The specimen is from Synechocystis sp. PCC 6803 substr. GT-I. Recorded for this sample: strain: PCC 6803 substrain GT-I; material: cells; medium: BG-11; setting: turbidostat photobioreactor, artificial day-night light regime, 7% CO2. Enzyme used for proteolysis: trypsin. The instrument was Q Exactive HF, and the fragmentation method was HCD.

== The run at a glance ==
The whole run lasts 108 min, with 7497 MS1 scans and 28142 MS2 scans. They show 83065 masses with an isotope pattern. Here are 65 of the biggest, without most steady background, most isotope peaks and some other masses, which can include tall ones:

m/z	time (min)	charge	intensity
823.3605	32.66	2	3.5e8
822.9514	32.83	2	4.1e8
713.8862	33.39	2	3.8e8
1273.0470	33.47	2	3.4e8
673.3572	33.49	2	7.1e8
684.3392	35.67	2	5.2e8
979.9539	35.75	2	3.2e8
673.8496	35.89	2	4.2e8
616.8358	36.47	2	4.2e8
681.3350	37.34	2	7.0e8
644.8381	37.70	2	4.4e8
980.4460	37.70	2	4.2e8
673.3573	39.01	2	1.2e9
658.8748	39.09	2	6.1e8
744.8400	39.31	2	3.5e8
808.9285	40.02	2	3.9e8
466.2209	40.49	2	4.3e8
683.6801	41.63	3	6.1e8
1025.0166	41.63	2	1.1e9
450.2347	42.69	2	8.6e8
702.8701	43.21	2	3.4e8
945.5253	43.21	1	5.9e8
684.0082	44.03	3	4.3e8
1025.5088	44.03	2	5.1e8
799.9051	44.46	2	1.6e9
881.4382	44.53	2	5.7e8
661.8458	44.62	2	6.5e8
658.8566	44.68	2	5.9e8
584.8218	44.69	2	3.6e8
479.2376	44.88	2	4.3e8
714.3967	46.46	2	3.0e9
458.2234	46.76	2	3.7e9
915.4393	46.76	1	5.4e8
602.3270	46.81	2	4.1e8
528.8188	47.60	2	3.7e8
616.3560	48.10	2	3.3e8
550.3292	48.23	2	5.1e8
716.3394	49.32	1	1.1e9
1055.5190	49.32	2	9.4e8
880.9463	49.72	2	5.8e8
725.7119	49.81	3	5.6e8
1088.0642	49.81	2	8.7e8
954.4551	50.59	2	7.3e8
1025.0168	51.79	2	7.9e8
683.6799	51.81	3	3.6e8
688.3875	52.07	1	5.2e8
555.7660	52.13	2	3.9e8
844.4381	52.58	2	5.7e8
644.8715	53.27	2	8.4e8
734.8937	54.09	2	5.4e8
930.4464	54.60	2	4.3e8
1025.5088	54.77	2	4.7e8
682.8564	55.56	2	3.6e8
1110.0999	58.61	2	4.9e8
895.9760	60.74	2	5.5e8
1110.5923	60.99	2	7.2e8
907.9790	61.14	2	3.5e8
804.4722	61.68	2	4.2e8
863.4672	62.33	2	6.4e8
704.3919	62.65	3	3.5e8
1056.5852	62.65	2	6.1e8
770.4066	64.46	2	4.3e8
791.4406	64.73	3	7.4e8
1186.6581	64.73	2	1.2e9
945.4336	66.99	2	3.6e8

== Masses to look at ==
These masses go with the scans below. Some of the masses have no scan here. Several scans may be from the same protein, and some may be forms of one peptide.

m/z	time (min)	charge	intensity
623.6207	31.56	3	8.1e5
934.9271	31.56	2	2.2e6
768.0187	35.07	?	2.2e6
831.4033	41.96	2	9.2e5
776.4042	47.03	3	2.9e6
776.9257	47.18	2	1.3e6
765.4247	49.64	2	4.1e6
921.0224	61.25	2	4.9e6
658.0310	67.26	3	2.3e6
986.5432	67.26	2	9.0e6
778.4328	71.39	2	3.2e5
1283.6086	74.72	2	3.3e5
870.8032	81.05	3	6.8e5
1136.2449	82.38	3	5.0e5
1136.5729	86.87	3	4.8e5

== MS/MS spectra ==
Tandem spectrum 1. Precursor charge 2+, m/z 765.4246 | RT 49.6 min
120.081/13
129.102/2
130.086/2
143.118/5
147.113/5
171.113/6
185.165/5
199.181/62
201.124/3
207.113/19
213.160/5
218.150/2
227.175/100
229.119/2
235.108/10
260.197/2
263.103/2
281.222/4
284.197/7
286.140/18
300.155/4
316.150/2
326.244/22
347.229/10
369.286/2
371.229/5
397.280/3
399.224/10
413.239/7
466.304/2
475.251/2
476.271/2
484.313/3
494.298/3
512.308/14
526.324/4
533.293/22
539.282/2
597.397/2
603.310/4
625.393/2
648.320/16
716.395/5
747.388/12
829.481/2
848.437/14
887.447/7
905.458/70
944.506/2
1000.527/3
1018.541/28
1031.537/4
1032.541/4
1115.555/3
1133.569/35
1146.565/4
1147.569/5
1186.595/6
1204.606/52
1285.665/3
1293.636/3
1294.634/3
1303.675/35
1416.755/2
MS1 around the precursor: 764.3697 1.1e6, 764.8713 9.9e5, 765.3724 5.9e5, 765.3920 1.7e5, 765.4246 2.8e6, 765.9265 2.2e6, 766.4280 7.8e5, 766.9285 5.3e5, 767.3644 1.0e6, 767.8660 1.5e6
Fragment matches:
y1 +K	147.113
y2 +L	260.197
y3 +S	347.229
y4 +E	476.271
y5 +G	533.293
y6 +D	648.320
y7 +V	747.388
y8 +T	848.437
y9 +G	905.458
y10 +L	1018.541
y11 +D	1133.569
y12 +A	1204.606
y13 +V	1303.675
y14 +L	1416.755
b2 +IL	227.175
b3 +V	326.244
b4 +A	397.280
b5 +D	512.308
b6 +L	625.393
y1-H2O	129.102
y1-NH3	130.086
y9-H2O	887.447
y10-H2O	1000.527
y11-H2O	1115.555
y12-H2O	1186.595
y13-H2O	1285.665
b5-H2O	494.298
a2	199.181
a4	369.286
a5	484.313
a6	597.397
internal VA-CO	143.118
internal VA	171.113
internal LV-CO	185.165
internal TV	201.124
internal LV	213.160
internal DL	229.119
internal LVA	284.197
internal VAD	286.140
internal ADL	300.155
internal TVD	316.150
internal LGTV	371.229
internal LVAD	399.224
Putative peptide: ILVADLGTVDGESLK (99%)
Source protein: Alanine--tRNA ligase (alaS, P74423)
Likely co-fragmented peptide: SFFDSDIIQQEAK (2+, m/z 764.37): y2 218.150, b2 235.108, y4 475.251, y5 603.310, y6 716.395, y7 829.481, y8 944.506, y9 1031.537, y10 1146.565, y11 1293.636

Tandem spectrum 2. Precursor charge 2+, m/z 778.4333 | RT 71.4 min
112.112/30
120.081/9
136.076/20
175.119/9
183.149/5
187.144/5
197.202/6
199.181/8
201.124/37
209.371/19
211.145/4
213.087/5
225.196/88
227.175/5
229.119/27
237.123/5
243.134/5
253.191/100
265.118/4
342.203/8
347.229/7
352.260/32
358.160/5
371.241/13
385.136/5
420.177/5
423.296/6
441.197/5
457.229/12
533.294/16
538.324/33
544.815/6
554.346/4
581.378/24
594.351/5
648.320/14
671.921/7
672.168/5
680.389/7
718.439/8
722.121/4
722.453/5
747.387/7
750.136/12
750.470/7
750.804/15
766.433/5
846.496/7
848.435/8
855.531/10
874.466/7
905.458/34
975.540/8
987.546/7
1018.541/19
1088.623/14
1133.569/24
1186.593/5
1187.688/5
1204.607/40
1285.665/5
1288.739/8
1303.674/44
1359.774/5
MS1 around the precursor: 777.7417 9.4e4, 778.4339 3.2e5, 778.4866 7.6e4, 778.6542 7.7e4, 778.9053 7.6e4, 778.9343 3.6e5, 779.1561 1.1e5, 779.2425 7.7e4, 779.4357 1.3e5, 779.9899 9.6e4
Relative to scan 1, the neutral mass is about 26.02 Da heavier. Shared peaks include that scan's y6, y7, y8, y9, y10, y11, y12 and y13. Shifted by that mass: scan 1's b2 to 253.191, b3 to 352.260, b4 to 423.296, b5 to 538.324.
Fragment matches:
y3 +SLK	347.229
y5 +GE	533.294
y6 +D	648.320
y7 +V	747.387
y8 +T	848.435
y9 +G	905.458
y10 +L	1018.541
y11 +D	1133.569
y12 +A	1204.607
y13 +V	1303.674
b2 +[+26.0157]-IL	253.191
b3 +V	352.260
b4 +A	423.296
b5 +D	538.324
y12-H2O	1186.593
y13-H2O	1285.665
a1	112.112
a2	225.196
internal TV	201.124
internal DL	229.119
Putative peptide: [+26.0157]-ILVADLGTVDGESLK (80%)
Source protein: Alanine--tRNA ligase (alaS, P74423), if the peptide is right

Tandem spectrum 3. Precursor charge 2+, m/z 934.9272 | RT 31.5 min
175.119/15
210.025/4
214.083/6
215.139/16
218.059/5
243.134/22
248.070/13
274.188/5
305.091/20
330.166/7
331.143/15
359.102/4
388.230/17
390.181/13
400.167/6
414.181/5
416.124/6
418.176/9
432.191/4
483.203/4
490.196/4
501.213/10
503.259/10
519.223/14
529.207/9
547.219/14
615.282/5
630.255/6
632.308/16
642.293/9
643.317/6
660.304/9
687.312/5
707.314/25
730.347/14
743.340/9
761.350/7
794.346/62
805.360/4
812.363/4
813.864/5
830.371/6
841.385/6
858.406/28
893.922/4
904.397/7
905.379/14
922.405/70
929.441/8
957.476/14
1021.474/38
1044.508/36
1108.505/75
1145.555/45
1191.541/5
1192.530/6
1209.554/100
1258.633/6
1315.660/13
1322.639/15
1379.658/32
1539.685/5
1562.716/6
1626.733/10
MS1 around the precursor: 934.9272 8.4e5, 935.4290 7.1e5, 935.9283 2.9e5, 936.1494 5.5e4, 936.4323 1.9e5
Fragment matches:
y1 +R	175.119
y2 +V	274.188
y3 +N	388.230
y4 +D	503.259
y6 +GM[+15.9949]	707.314
y7 +S	794.346
y8 +Q	922.405
y9 +V	1021.474
y10 +S	1108.505
y11 +T	1209.554
y12 +L	1322.639
y13 +G	1379.658
y14 +C[+57.0215]	1539.685
y15 +S	1626.733
y15 2+	813.864
b2 +LE	243.134
b3 +S	330.166
b4 +C[+57.0215]	490.196
b5 +G	547.219
b6 +L	660.304
b7 +T	761.350
y6-CH4SO	643.317
y7-CH4SO	730.347
y8-CH4SO	858.406
y8-H2O	904.397
y8-NH3	905.379
y9-CH4SO	957.476
y10-CH4SO	1044.508
y11-CH4SO	1145.555
y11-H2O	1191.541
y11-NH3	1192.530
y12-CH4SO	1258.633
y13-CH4SO	1315.660
y15-CH4SO	1562.716
b5-H2O	529.207
b6-H2O	642.293
b7-H2O	743.340
b8-H2O	830.371
b9-H2O	929.441
a2	215.139
a5	519.223
a6	632.308
internal C[+57.0215]G	218.059
internal SC[+57.0215]	248.070
internal SC[+57.0215]G	305.091
internal C[+57.0215]GL	331.143
internal SC[+57.0215]GL	418.176
internal C[+57.0215]GLT	432.191
Putative peptide: LESC[+57.0215]GLTSVQSGM[+15.9949]DNVR (99%)
Source protein: Ferredoxin--nitrite reductase (nirA, Q55366)

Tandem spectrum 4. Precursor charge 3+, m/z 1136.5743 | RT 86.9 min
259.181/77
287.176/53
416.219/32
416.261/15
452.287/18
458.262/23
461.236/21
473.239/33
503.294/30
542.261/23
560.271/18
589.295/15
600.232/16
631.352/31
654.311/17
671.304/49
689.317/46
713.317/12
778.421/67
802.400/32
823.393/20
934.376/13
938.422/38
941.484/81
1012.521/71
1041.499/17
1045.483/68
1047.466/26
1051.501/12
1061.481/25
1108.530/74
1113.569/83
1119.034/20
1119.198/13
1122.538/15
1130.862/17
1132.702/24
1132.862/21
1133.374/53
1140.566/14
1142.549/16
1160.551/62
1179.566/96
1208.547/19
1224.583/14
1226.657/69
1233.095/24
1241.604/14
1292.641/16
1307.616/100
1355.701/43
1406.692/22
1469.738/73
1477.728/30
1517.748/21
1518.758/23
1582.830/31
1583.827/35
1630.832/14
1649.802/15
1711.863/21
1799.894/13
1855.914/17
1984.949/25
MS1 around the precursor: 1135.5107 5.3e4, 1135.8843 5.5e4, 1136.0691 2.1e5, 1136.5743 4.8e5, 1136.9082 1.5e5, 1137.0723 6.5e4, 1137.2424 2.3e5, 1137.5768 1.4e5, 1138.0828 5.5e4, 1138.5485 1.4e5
Fragment matches:
y4	461.236
y5 +Q	589.295
y7 +YA	823.393
y8 +D	938.422
y9 +I	1051.501
y10 +G	1108.530
y11 +A	1179.566
y12 +I	1292.641
y13 +N	1406.692
y14 +A	1477.728
y16 +TA	1649.802
b8	934.376
b9 +L	1047.466
b10 +I	1160.551
b11 +F	1307.616
b13 +PI	1517.748
b14 +I	1630.832
b10-H2O	1142.549
internal PIIQ	452.287
b13 isotope	1518.758
Putative peptide: VPNN[+0.9840]YETDLIFPIIQTAANIAGIDYAQANEK (45%); or VPN[+0.9840]NYETDLIFPIIQTAANIAGIDYAQANEK (45%)
Localization is not certain.
Source protein: Alanine--tRNA ligase (alaS, P74423)

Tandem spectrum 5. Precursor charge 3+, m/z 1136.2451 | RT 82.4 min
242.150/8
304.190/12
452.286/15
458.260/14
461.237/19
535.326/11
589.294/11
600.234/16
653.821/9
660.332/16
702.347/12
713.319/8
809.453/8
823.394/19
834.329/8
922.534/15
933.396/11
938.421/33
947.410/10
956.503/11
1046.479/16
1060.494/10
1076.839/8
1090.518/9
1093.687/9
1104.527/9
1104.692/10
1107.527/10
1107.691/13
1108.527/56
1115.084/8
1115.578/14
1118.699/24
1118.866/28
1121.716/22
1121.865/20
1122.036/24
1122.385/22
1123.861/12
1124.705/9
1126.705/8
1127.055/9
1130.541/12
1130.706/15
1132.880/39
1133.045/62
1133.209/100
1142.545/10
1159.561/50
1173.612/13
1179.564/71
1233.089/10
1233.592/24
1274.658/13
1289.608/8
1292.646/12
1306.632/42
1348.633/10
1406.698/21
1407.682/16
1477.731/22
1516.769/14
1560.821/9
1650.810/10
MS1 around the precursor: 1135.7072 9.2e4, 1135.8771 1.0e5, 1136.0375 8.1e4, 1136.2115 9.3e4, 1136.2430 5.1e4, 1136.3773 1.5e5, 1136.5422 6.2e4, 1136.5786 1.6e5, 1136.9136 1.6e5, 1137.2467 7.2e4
Fragment matches:
y4	461.237
y5 +Q	589.294
y6 +A	660.332
y7 +Y	823.394
y8 +D	938.421
y10 +GI	1108.527
y11 +A	1179.564
y12 +I	1292.646
y13 +N	1406.698
y14 +A	1477.731
b8	933.396
b9 +L	1046.479
b10 +I	1159.561
b11 +F	1306.632
b13 +PI	1516.769
y10-H2O	1090.518
y21-H2O 2+	1115.578
b10-NH3	1142.545
b11-NH3	1289.608
internal IAG	242.150
internal PIIQ	452.286
Putative peptide: VPNNYETDLIFPIIQTAANIAGIDYAQANEK (99%)
Source protein: Alanine--tRNA ligase (alaS, P74423)

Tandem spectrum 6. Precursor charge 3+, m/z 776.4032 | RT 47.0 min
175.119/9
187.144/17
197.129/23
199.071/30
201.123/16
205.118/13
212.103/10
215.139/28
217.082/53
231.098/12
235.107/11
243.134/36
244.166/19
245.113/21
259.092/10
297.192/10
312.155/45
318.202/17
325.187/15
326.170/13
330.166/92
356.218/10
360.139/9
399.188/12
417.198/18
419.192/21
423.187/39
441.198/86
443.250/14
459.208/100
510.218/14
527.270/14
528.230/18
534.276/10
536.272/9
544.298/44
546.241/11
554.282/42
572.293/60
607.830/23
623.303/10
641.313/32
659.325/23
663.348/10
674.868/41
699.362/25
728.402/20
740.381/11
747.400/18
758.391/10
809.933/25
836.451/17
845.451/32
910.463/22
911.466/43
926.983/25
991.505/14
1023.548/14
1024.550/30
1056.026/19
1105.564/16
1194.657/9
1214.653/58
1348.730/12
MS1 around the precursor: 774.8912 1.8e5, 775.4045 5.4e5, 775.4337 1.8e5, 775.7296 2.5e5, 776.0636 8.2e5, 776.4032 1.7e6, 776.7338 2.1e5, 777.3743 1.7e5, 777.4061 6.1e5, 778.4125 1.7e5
Fragment matches:
y2 +PK	244.166
y11	1214.653
y11 2+	607.830
y13 2+ +LQ	728.402
y14 2+ +Y	809.933
y15 2+ +A	845.451
y16 2+ +Y	926.983
y17 2+ +E	991.505
y18 2+ +E	1056.026
b2 +LT	215.139
y12-NH3 2+	663.348
y15-H2O 2+	836.451
b2-H2O	197.129
b3-H2O	326.170
a2	187.144
internal TEE	360.139
Putative peptide: LTEEYAYLQPSLDRFPTGPK at M+2 (90%)
Source protein: 2-phytyl-1,4-naphtoquinone methyltransferase (menG, P72818)

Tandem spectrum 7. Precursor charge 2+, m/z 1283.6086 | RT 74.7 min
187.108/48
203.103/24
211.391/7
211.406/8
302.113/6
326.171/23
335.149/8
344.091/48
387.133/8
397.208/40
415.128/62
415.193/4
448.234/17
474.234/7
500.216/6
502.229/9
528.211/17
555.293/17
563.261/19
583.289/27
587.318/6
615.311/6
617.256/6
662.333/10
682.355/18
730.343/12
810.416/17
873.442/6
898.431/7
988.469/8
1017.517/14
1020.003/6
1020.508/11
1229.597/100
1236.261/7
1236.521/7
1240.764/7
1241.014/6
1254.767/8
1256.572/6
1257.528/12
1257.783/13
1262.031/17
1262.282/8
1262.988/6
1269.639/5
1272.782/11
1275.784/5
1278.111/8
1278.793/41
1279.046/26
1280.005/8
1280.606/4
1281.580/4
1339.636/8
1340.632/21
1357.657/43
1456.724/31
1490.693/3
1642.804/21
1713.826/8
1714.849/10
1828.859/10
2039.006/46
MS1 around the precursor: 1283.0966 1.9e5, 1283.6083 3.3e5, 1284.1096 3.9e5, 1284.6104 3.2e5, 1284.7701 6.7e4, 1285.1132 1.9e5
Fragment matches:
y2 +C[+57.0215]R	335.149
y3 +L	448.234
y4 +D	563.261
y5 +V	662.333
y8 +QQV	1017.517
y10 +PD	1229.597
y11 +Q	1357.657
y12 +V	1456.724
y13 +W	1642.804
y14 +A	1713.826
y15 +D	1828.859
y17 +PL	2039.006
y17 2+	1020.003
b3 +C[+39.9949]EA	344.091
b4 +A	415.128
b5 +I	528.211
y11-H2O	1339.636
y11-NH3	1340.632
a4	387.133
a5	500.216
internal PLD	326.171
internal PLDA	397.208
internal PLDAW	583.289
internal PLDAWV	682.355
y17 2+ isotope	1020.508
Putative peptide: C[+39.9949]EAAIPLDAWVQPDQQVVDLC[+57.0215]R (70%)
Source protein: Ferredoxin--nitrite reductase (nirA, Q55366), if the peptide is right

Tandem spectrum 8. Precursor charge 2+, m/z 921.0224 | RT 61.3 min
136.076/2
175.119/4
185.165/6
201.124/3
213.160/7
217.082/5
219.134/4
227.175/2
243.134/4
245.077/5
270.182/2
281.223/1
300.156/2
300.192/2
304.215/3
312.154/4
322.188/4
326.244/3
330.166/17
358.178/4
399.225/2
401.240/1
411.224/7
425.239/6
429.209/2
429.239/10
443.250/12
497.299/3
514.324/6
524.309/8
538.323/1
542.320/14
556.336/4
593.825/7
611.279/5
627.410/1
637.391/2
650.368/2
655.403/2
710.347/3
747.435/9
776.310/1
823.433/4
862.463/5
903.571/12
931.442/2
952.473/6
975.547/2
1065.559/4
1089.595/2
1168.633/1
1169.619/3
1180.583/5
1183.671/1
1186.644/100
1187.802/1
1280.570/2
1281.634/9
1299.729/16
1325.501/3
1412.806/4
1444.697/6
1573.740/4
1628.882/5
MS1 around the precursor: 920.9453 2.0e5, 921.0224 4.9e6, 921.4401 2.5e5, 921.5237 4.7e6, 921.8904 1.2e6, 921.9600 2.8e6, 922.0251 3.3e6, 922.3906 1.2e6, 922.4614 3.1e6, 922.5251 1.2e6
Fragment matches:
y1 +R	175.119
y7	747.435
y8 +D	862.463
y9 +L	975.547
y10 +N	1089.595
y11 +P	1186.644
y11 2+	593.825
y12 +L	1299.729
y12 2+	650.368
y13 +L	1412.806
y15 +SE	1628.882
b2 +VI	213.160
b3 +S	300.192
b4 +E	429.239
b5 +L	542.320
b6 +L	655.403
y11-H2O	1168.633
y11-NH3	1169.619
b4-H2O	411.224
b5-H2O	524.309
b6-H2O	637.391
a2	185.165
a4	401.240
a5	514.324
a6	627.410
internal IS	201.124
internal SE	217.082
internal LL	227.175
internal EL	243.134
internal ISE-H2O	312.154
internal ISE	330.166
internal ISEL	443.250
Putative peptide: VISELLPNLDSGLTTLR (99%)
Source protein: inositol-phosphate phosphatase (cysQ, Q55507)
Likely co-fragmented peptide: GVLEYTDLELVSSDFR (2+, m/z 921.96): b3 270.182, y2 322.188, b4 399.225, y5 611.279, y6 710.347, y7 823.433, y8 952.473, y9 1065.559, y10 1180.583, y11 1281.634, y12 1444.697, y13 1573.740

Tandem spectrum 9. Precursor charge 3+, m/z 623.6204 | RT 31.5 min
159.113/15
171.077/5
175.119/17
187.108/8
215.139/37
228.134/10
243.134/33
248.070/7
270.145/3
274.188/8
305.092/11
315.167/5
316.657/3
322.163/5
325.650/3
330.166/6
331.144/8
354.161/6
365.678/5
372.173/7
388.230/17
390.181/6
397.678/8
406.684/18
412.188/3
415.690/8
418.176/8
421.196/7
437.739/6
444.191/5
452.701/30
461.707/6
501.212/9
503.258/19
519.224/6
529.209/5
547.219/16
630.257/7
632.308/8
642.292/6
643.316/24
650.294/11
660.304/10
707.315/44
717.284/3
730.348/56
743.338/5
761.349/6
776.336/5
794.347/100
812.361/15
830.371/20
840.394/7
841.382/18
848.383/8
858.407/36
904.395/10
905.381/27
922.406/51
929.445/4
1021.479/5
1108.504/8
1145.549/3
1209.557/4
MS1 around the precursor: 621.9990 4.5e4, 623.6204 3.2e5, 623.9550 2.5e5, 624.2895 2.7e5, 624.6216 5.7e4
Same neutral mass as scan 3, at another charge and at about the same time. The peaks in common include scan 3's y3, y4, y6, y7, y8, y9, y10 and y11.
Fragment matches:
y1 +R	175.119
y2 +V	274.188
y3 +N	388.230
y4 +D	503.258
y5 +M[+15.9949]	650.294
y5 2+	325.650
y6 +G	707.315
y6 2+	354.161
y7 +S	794.347
y7 2+	397.678
y8 +Q	922.406
y8 2+	461.707
y9 +V	1021.479
y10 +S	1108.504
y11 +T	1209.557
b2 +LE	243.134
b3 +S	330.166
b5 +C[+57.0215]G	547.219
b6 +L	660.304
b7 +T	761.349
b8 +S	848.383
y6-CH4SO	643.316
y6-CH4SO 2+	322.163
y7-CH4SO	730.348
y7-H2O	776.336
y7-CH4SO 2+	365.678
y8-CH4SO	858.407
y8-H2O	904.395
y8-NH3	905.381
y8-H2O 2+	452.701
y11-CH4SO	1145.549
b5-H2O	529.209
b6-H2O	642.292
b7-H2O	743.338
b8-H2O	830.371
b9-H2O	929.445
a2	215.139
a5	519.224
a6	632.308
internal SV-CO	159.113
internal SV	187.108
internal VQ	228.134
internal SC[+57.0215]	248.070
internal SC[+57.0215]G	305.092
internal SVQ	315.167
internal C[+57.0215]GL	331.144
internal SC[+57.0215]GL	418.176
Putative peptide: LESC[+57.0215]GLTSVQSGM[+15.9949]DNVR (99%)
Source protein: Ferredoxin--nitrite reductase (nirA, Q55366)

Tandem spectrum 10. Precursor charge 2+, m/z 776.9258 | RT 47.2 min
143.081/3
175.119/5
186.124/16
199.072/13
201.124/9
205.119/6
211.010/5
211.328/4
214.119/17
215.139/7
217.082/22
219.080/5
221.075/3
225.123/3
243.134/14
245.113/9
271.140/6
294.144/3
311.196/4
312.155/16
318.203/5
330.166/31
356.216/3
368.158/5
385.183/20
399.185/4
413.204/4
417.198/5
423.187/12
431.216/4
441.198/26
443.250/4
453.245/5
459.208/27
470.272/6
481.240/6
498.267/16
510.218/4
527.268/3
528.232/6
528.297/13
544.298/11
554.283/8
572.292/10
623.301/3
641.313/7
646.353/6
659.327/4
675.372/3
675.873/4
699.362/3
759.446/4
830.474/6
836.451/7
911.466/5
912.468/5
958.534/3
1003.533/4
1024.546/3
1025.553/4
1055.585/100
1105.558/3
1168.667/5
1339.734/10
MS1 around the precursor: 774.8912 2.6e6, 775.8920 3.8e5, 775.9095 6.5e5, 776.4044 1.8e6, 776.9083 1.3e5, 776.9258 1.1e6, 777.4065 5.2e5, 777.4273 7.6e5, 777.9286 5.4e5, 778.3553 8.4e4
Fragment matches:
y1 +R	175.119
y5	646.353
y7 +AL	830.474
y8 +Q	958.534
y9 +P	1055.585
y9 2+	528.297
y10 +I	1168.667
y12 +GN	1339.734
b2 +NV	214.119
b3 +G	271.140
b4 +N	385.183
b5 +I	498.267
b4-NH3	368.158
b5-NH3	481.240
a2	186.124
a5	470.272
internal NIPQ	453.245
Putative peptide: NVGNIPQALTELQR (99%)
Source protein: 2-phytyl-1,4-naphtoquinone methyltransferase (menG, P72818)

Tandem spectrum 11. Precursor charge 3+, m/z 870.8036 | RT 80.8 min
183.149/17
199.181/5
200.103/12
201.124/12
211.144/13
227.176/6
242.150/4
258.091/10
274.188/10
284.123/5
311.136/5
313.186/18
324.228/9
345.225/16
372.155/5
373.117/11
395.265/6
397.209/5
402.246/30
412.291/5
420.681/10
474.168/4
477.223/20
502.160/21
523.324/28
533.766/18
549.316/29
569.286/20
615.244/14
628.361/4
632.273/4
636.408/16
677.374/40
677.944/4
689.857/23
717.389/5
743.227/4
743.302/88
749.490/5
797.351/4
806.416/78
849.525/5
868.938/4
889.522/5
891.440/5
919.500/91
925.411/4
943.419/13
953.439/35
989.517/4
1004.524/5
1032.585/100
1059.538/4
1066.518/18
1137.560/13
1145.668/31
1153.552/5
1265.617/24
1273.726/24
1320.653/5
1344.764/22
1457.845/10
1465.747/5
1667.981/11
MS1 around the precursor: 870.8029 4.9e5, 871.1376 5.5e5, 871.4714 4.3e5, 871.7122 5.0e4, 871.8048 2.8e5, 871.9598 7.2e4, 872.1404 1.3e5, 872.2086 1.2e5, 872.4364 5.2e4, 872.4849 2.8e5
Fragment matches:
y2 +VR	274.188
y3 +A	345.225
y4 +G	402.246
y5 +F	549.316
y6 +Q	677.374
y7 +E	806.416
y8 +I	919.500
y9 +L	1032.585
y10 +I	1145.668
y11 +Q	1273.726
y12 +A	1344.764
y13 +L	1457.845
y15 +PL	1667.981
b2 +SI	201.124
b8	943.419
b10 +PL	1153.552
b13 +LAQ	1465.747
y11-H2O 2+	628.361
y16-H2O 2+	889.522
b7-H2O	797.351
b8-H2O	925.411
b12-NH3	1320.653
internal IP-CO	183.149
internal LL-CO	199.181
internal AQ	200.103
internal IP	211.144
internal LL	227.176
internal LQ	242.150
internal PC[+57.0215]	258.091
internal LAQ	313.186
internal PLL	324.228
internal PC[+57.0215]D	373.117
internal PLLA	395.265
internal PC[+57.0215]DE	502.160
internal PLLAQ	523.324
internal PC[+57.0215]DEL	615.244
internal PLLAQI	636.408
internal PC[+57.0215]DELQ	743.302
Putative peptide: SIPC[+57.0215]DELQPLLAQILIEQFGAVR (99%)
Source protein: Ferredoxin--nitrite reductase (nirA, Q55366)

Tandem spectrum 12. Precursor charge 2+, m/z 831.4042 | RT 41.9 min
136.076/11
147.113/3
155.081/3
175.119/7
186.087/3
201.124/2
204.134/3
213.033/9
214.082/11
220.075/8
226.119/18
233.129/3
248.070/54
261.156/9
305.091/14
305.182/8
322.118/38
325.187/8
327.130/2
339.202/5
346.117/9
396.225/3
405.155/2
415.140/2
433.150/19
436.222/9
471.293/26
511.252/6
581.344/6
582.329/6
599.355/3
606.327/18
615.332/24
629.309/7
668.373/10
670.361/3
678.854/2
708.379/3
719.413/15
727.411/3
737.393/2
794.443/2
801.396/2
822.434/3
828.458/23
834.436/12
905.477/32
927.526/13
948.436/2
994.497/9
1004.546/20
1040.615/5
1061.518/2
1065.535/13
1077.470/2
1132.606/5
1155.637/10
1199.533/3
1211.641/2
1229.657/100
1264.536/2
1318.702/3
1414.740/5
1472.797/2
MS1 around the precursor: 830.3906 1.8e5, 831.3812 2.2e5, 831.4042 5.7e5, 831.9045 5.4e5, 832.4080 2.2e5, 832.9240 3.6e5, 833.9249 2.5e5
Fragment matches:
y1 +K	147.113
y3 +GT	305.182
y4 +M	436.222
y6 +GL	606.327
y7 +I	719.413
y8 +D	834.436
y9 +A	905.477
y10 +V	1004.546
y11 +Q	1132.606
y12 +P	1229.657
y12 2+	615.332
y14 +GQ	1414.740
b2 +SC[+57.0215]	248.070
b3 +G	305.091
b4 +Q	433.150
y12-H2O	1211.641
y13-H2O 2+	670.361
b4-H2O	415.140
a2	220.075
a4	405.155
internal GQ	186.087
internal QP	226.119
internal PQV	325.187
internal C[+57.0215]GQ	346.117
internal PQVA	396.225
internal PQVAD	511.252
Putative peptide: SC[+57.0215]GQPQVADIGLMGTK (99%)
Source protein: Ferredoxin--nitrite reductase (nirA, Q55366)

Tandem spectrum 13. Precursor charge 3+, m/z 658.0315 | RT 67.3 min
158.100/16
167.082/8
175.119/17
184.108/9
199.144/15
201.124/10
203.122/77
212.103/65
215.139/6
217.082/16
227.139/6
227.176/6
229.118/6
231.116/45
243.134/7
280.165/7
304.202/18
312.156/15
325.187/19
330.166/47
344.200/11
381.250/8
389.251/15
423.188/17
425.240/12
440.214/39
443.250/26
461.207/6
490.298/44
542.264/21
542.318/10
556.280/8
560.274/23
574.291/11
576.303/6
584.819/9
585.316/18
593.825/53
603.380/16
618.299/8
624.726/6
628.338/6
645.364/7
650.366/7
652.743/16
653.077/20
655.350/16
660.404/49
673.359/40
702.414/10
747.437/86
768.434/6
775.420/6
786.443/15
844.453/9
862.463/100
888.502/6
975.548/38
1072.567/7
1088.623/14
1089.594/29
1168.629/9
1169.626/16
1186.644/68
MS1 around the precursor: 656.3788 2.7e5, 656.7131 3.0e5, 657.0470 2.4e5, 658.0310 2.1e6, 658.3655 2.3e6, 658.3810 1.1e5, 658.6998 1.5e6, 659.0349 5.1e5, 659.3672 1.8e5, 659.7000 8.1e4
Against scan 8, the neutral mass is about 131.04 Da heavier. Shared peaks include that scan's y1, y7, y8, y9, y10, y11, y11 2+ and y12 2+. Shifted by that mass: that scan's b2 to 344.200 (b3 here), b4 to 560.274 (b5 here), b5 to 673.359 (b6 here), b6 to 786.443 (b7 here).
Fragment matches:
y1 +R	175.119
y3 +TL	389.251
y4 +T	490.298
y5 +L	603.380
y6 +G	660.404
y7 +S	747.437
y8 +D	862.463
y9 +L	975.548
y10 +N	1089.594
y11 +P	1186.644
y11 2+	593.825
y12 2+ +L	650.366
b2 +MV	231.116
b3 +I	344.200
b5 +SE	560.274
b6 +L	673.359
b7 +L	786.443
y8-H2O	844.453
y10-NH3	1072.567
y11-H2O	1168.629
y11-NH3	1169.626
y11-H2O 2+	584.819
y11-NH3 2+	585.316
b5-H2O	542.264
b6-H2O	655.350
b7-H2O	768.434
a2	203.122
a6	645.364
internal PN-CO	184.108
internal IS	201.124
internal PN	212.103
internal LT	215.139
internal SE	217.082
internal LL	227.176
internal LD	229.118
internal EL	243.134
internal ISE-H2O	312.156
internal LPN	325.187
internal ISE	330.166
internal PNLD	440.214
internal ISEL	443.250
Putative peptide: MVISELLPNLDSGLTTLR (99%)
Source protein: inositol-phosphate phosphatase (cysQ, Q55507)

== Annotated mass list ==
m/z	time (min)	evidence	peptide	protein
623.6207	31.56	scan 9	LESC[+57.0215]GLTSVQSGM[+15.9949]DNVR	nirA
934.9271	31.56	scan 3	LESC[+57.0215]GLTSVQSGM[+15.9949]DNVR	nirA
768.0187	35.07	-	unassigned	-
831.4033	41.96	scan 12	SC[+57.0215]GQPQVADIGLMGTK	nirA
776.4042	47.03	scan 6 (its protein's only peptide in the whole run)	LTEEYAYLQPSLDRFPTGPK at M+2	menG (rests on one peptide)
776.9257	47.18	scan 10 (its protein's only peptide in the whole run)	NVGNIPQALTELQR	menG (rests on one peptide)
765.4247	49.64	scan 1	ILVADLGTVDGESLK	alaS
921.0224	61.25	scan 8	VISELLPNLDSGLTTLR	cysQ
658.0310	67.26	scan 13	MVISELLPNLDSGLTTLR	cysQ
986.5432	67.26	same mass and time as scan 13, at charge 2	MVISELLPNLDSGLTTLR	cysQ
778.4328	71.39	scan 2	[+26.0157]-ILVADLGTVDGESLK (uncertain)	alaS, if the peptide is right
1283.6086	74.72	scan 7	C[+39.9949]EAAIPLDAWVQPDQQVVDLC[+57.0215]R (uncertain)	nirA, if the peptide is right
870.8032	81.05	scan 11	SIPC[+57.0215]DELQPLLAQILIEQFGAVR	nirA
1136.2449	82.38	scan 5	VPNNYETDLIFPIIQTAANIAGIDYAQANEK	alaS
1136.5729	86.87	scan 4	VPNN[+0.9840]YETDLIFPIIQTAANIAGIDYAQANEK (site uncertain)	alaS

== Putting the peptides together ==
- Scans 1, 4 and 5: 2 peptides of Alanine--tRNA ligase (alaS, P74423). These scans cover residues 240-270 and 771-785 of its 877 residues. Scan 2 may belong here too.
- Scans 3, 9, 11 and 12: 3 peptides of Ferredoxin--nitrite reductase (nirA, Q55366). These scans cover residues 113-129, 432-447 and 479-501 of its 502 residues. Scan 7 may belong here too.
- Scans 6 and 10: 2 peptides of 2-phytyl-1,4-naphtoquinone methyltransferase (menG, P72818). These scans cover residues 134-147 and 189-208 of its 238 residues.
- Scans 8 and 13: 2 peptides of inositol-phosphate phosphatase (cysQ, Q55507). These scans cover residues 1-18 of its 291 residues.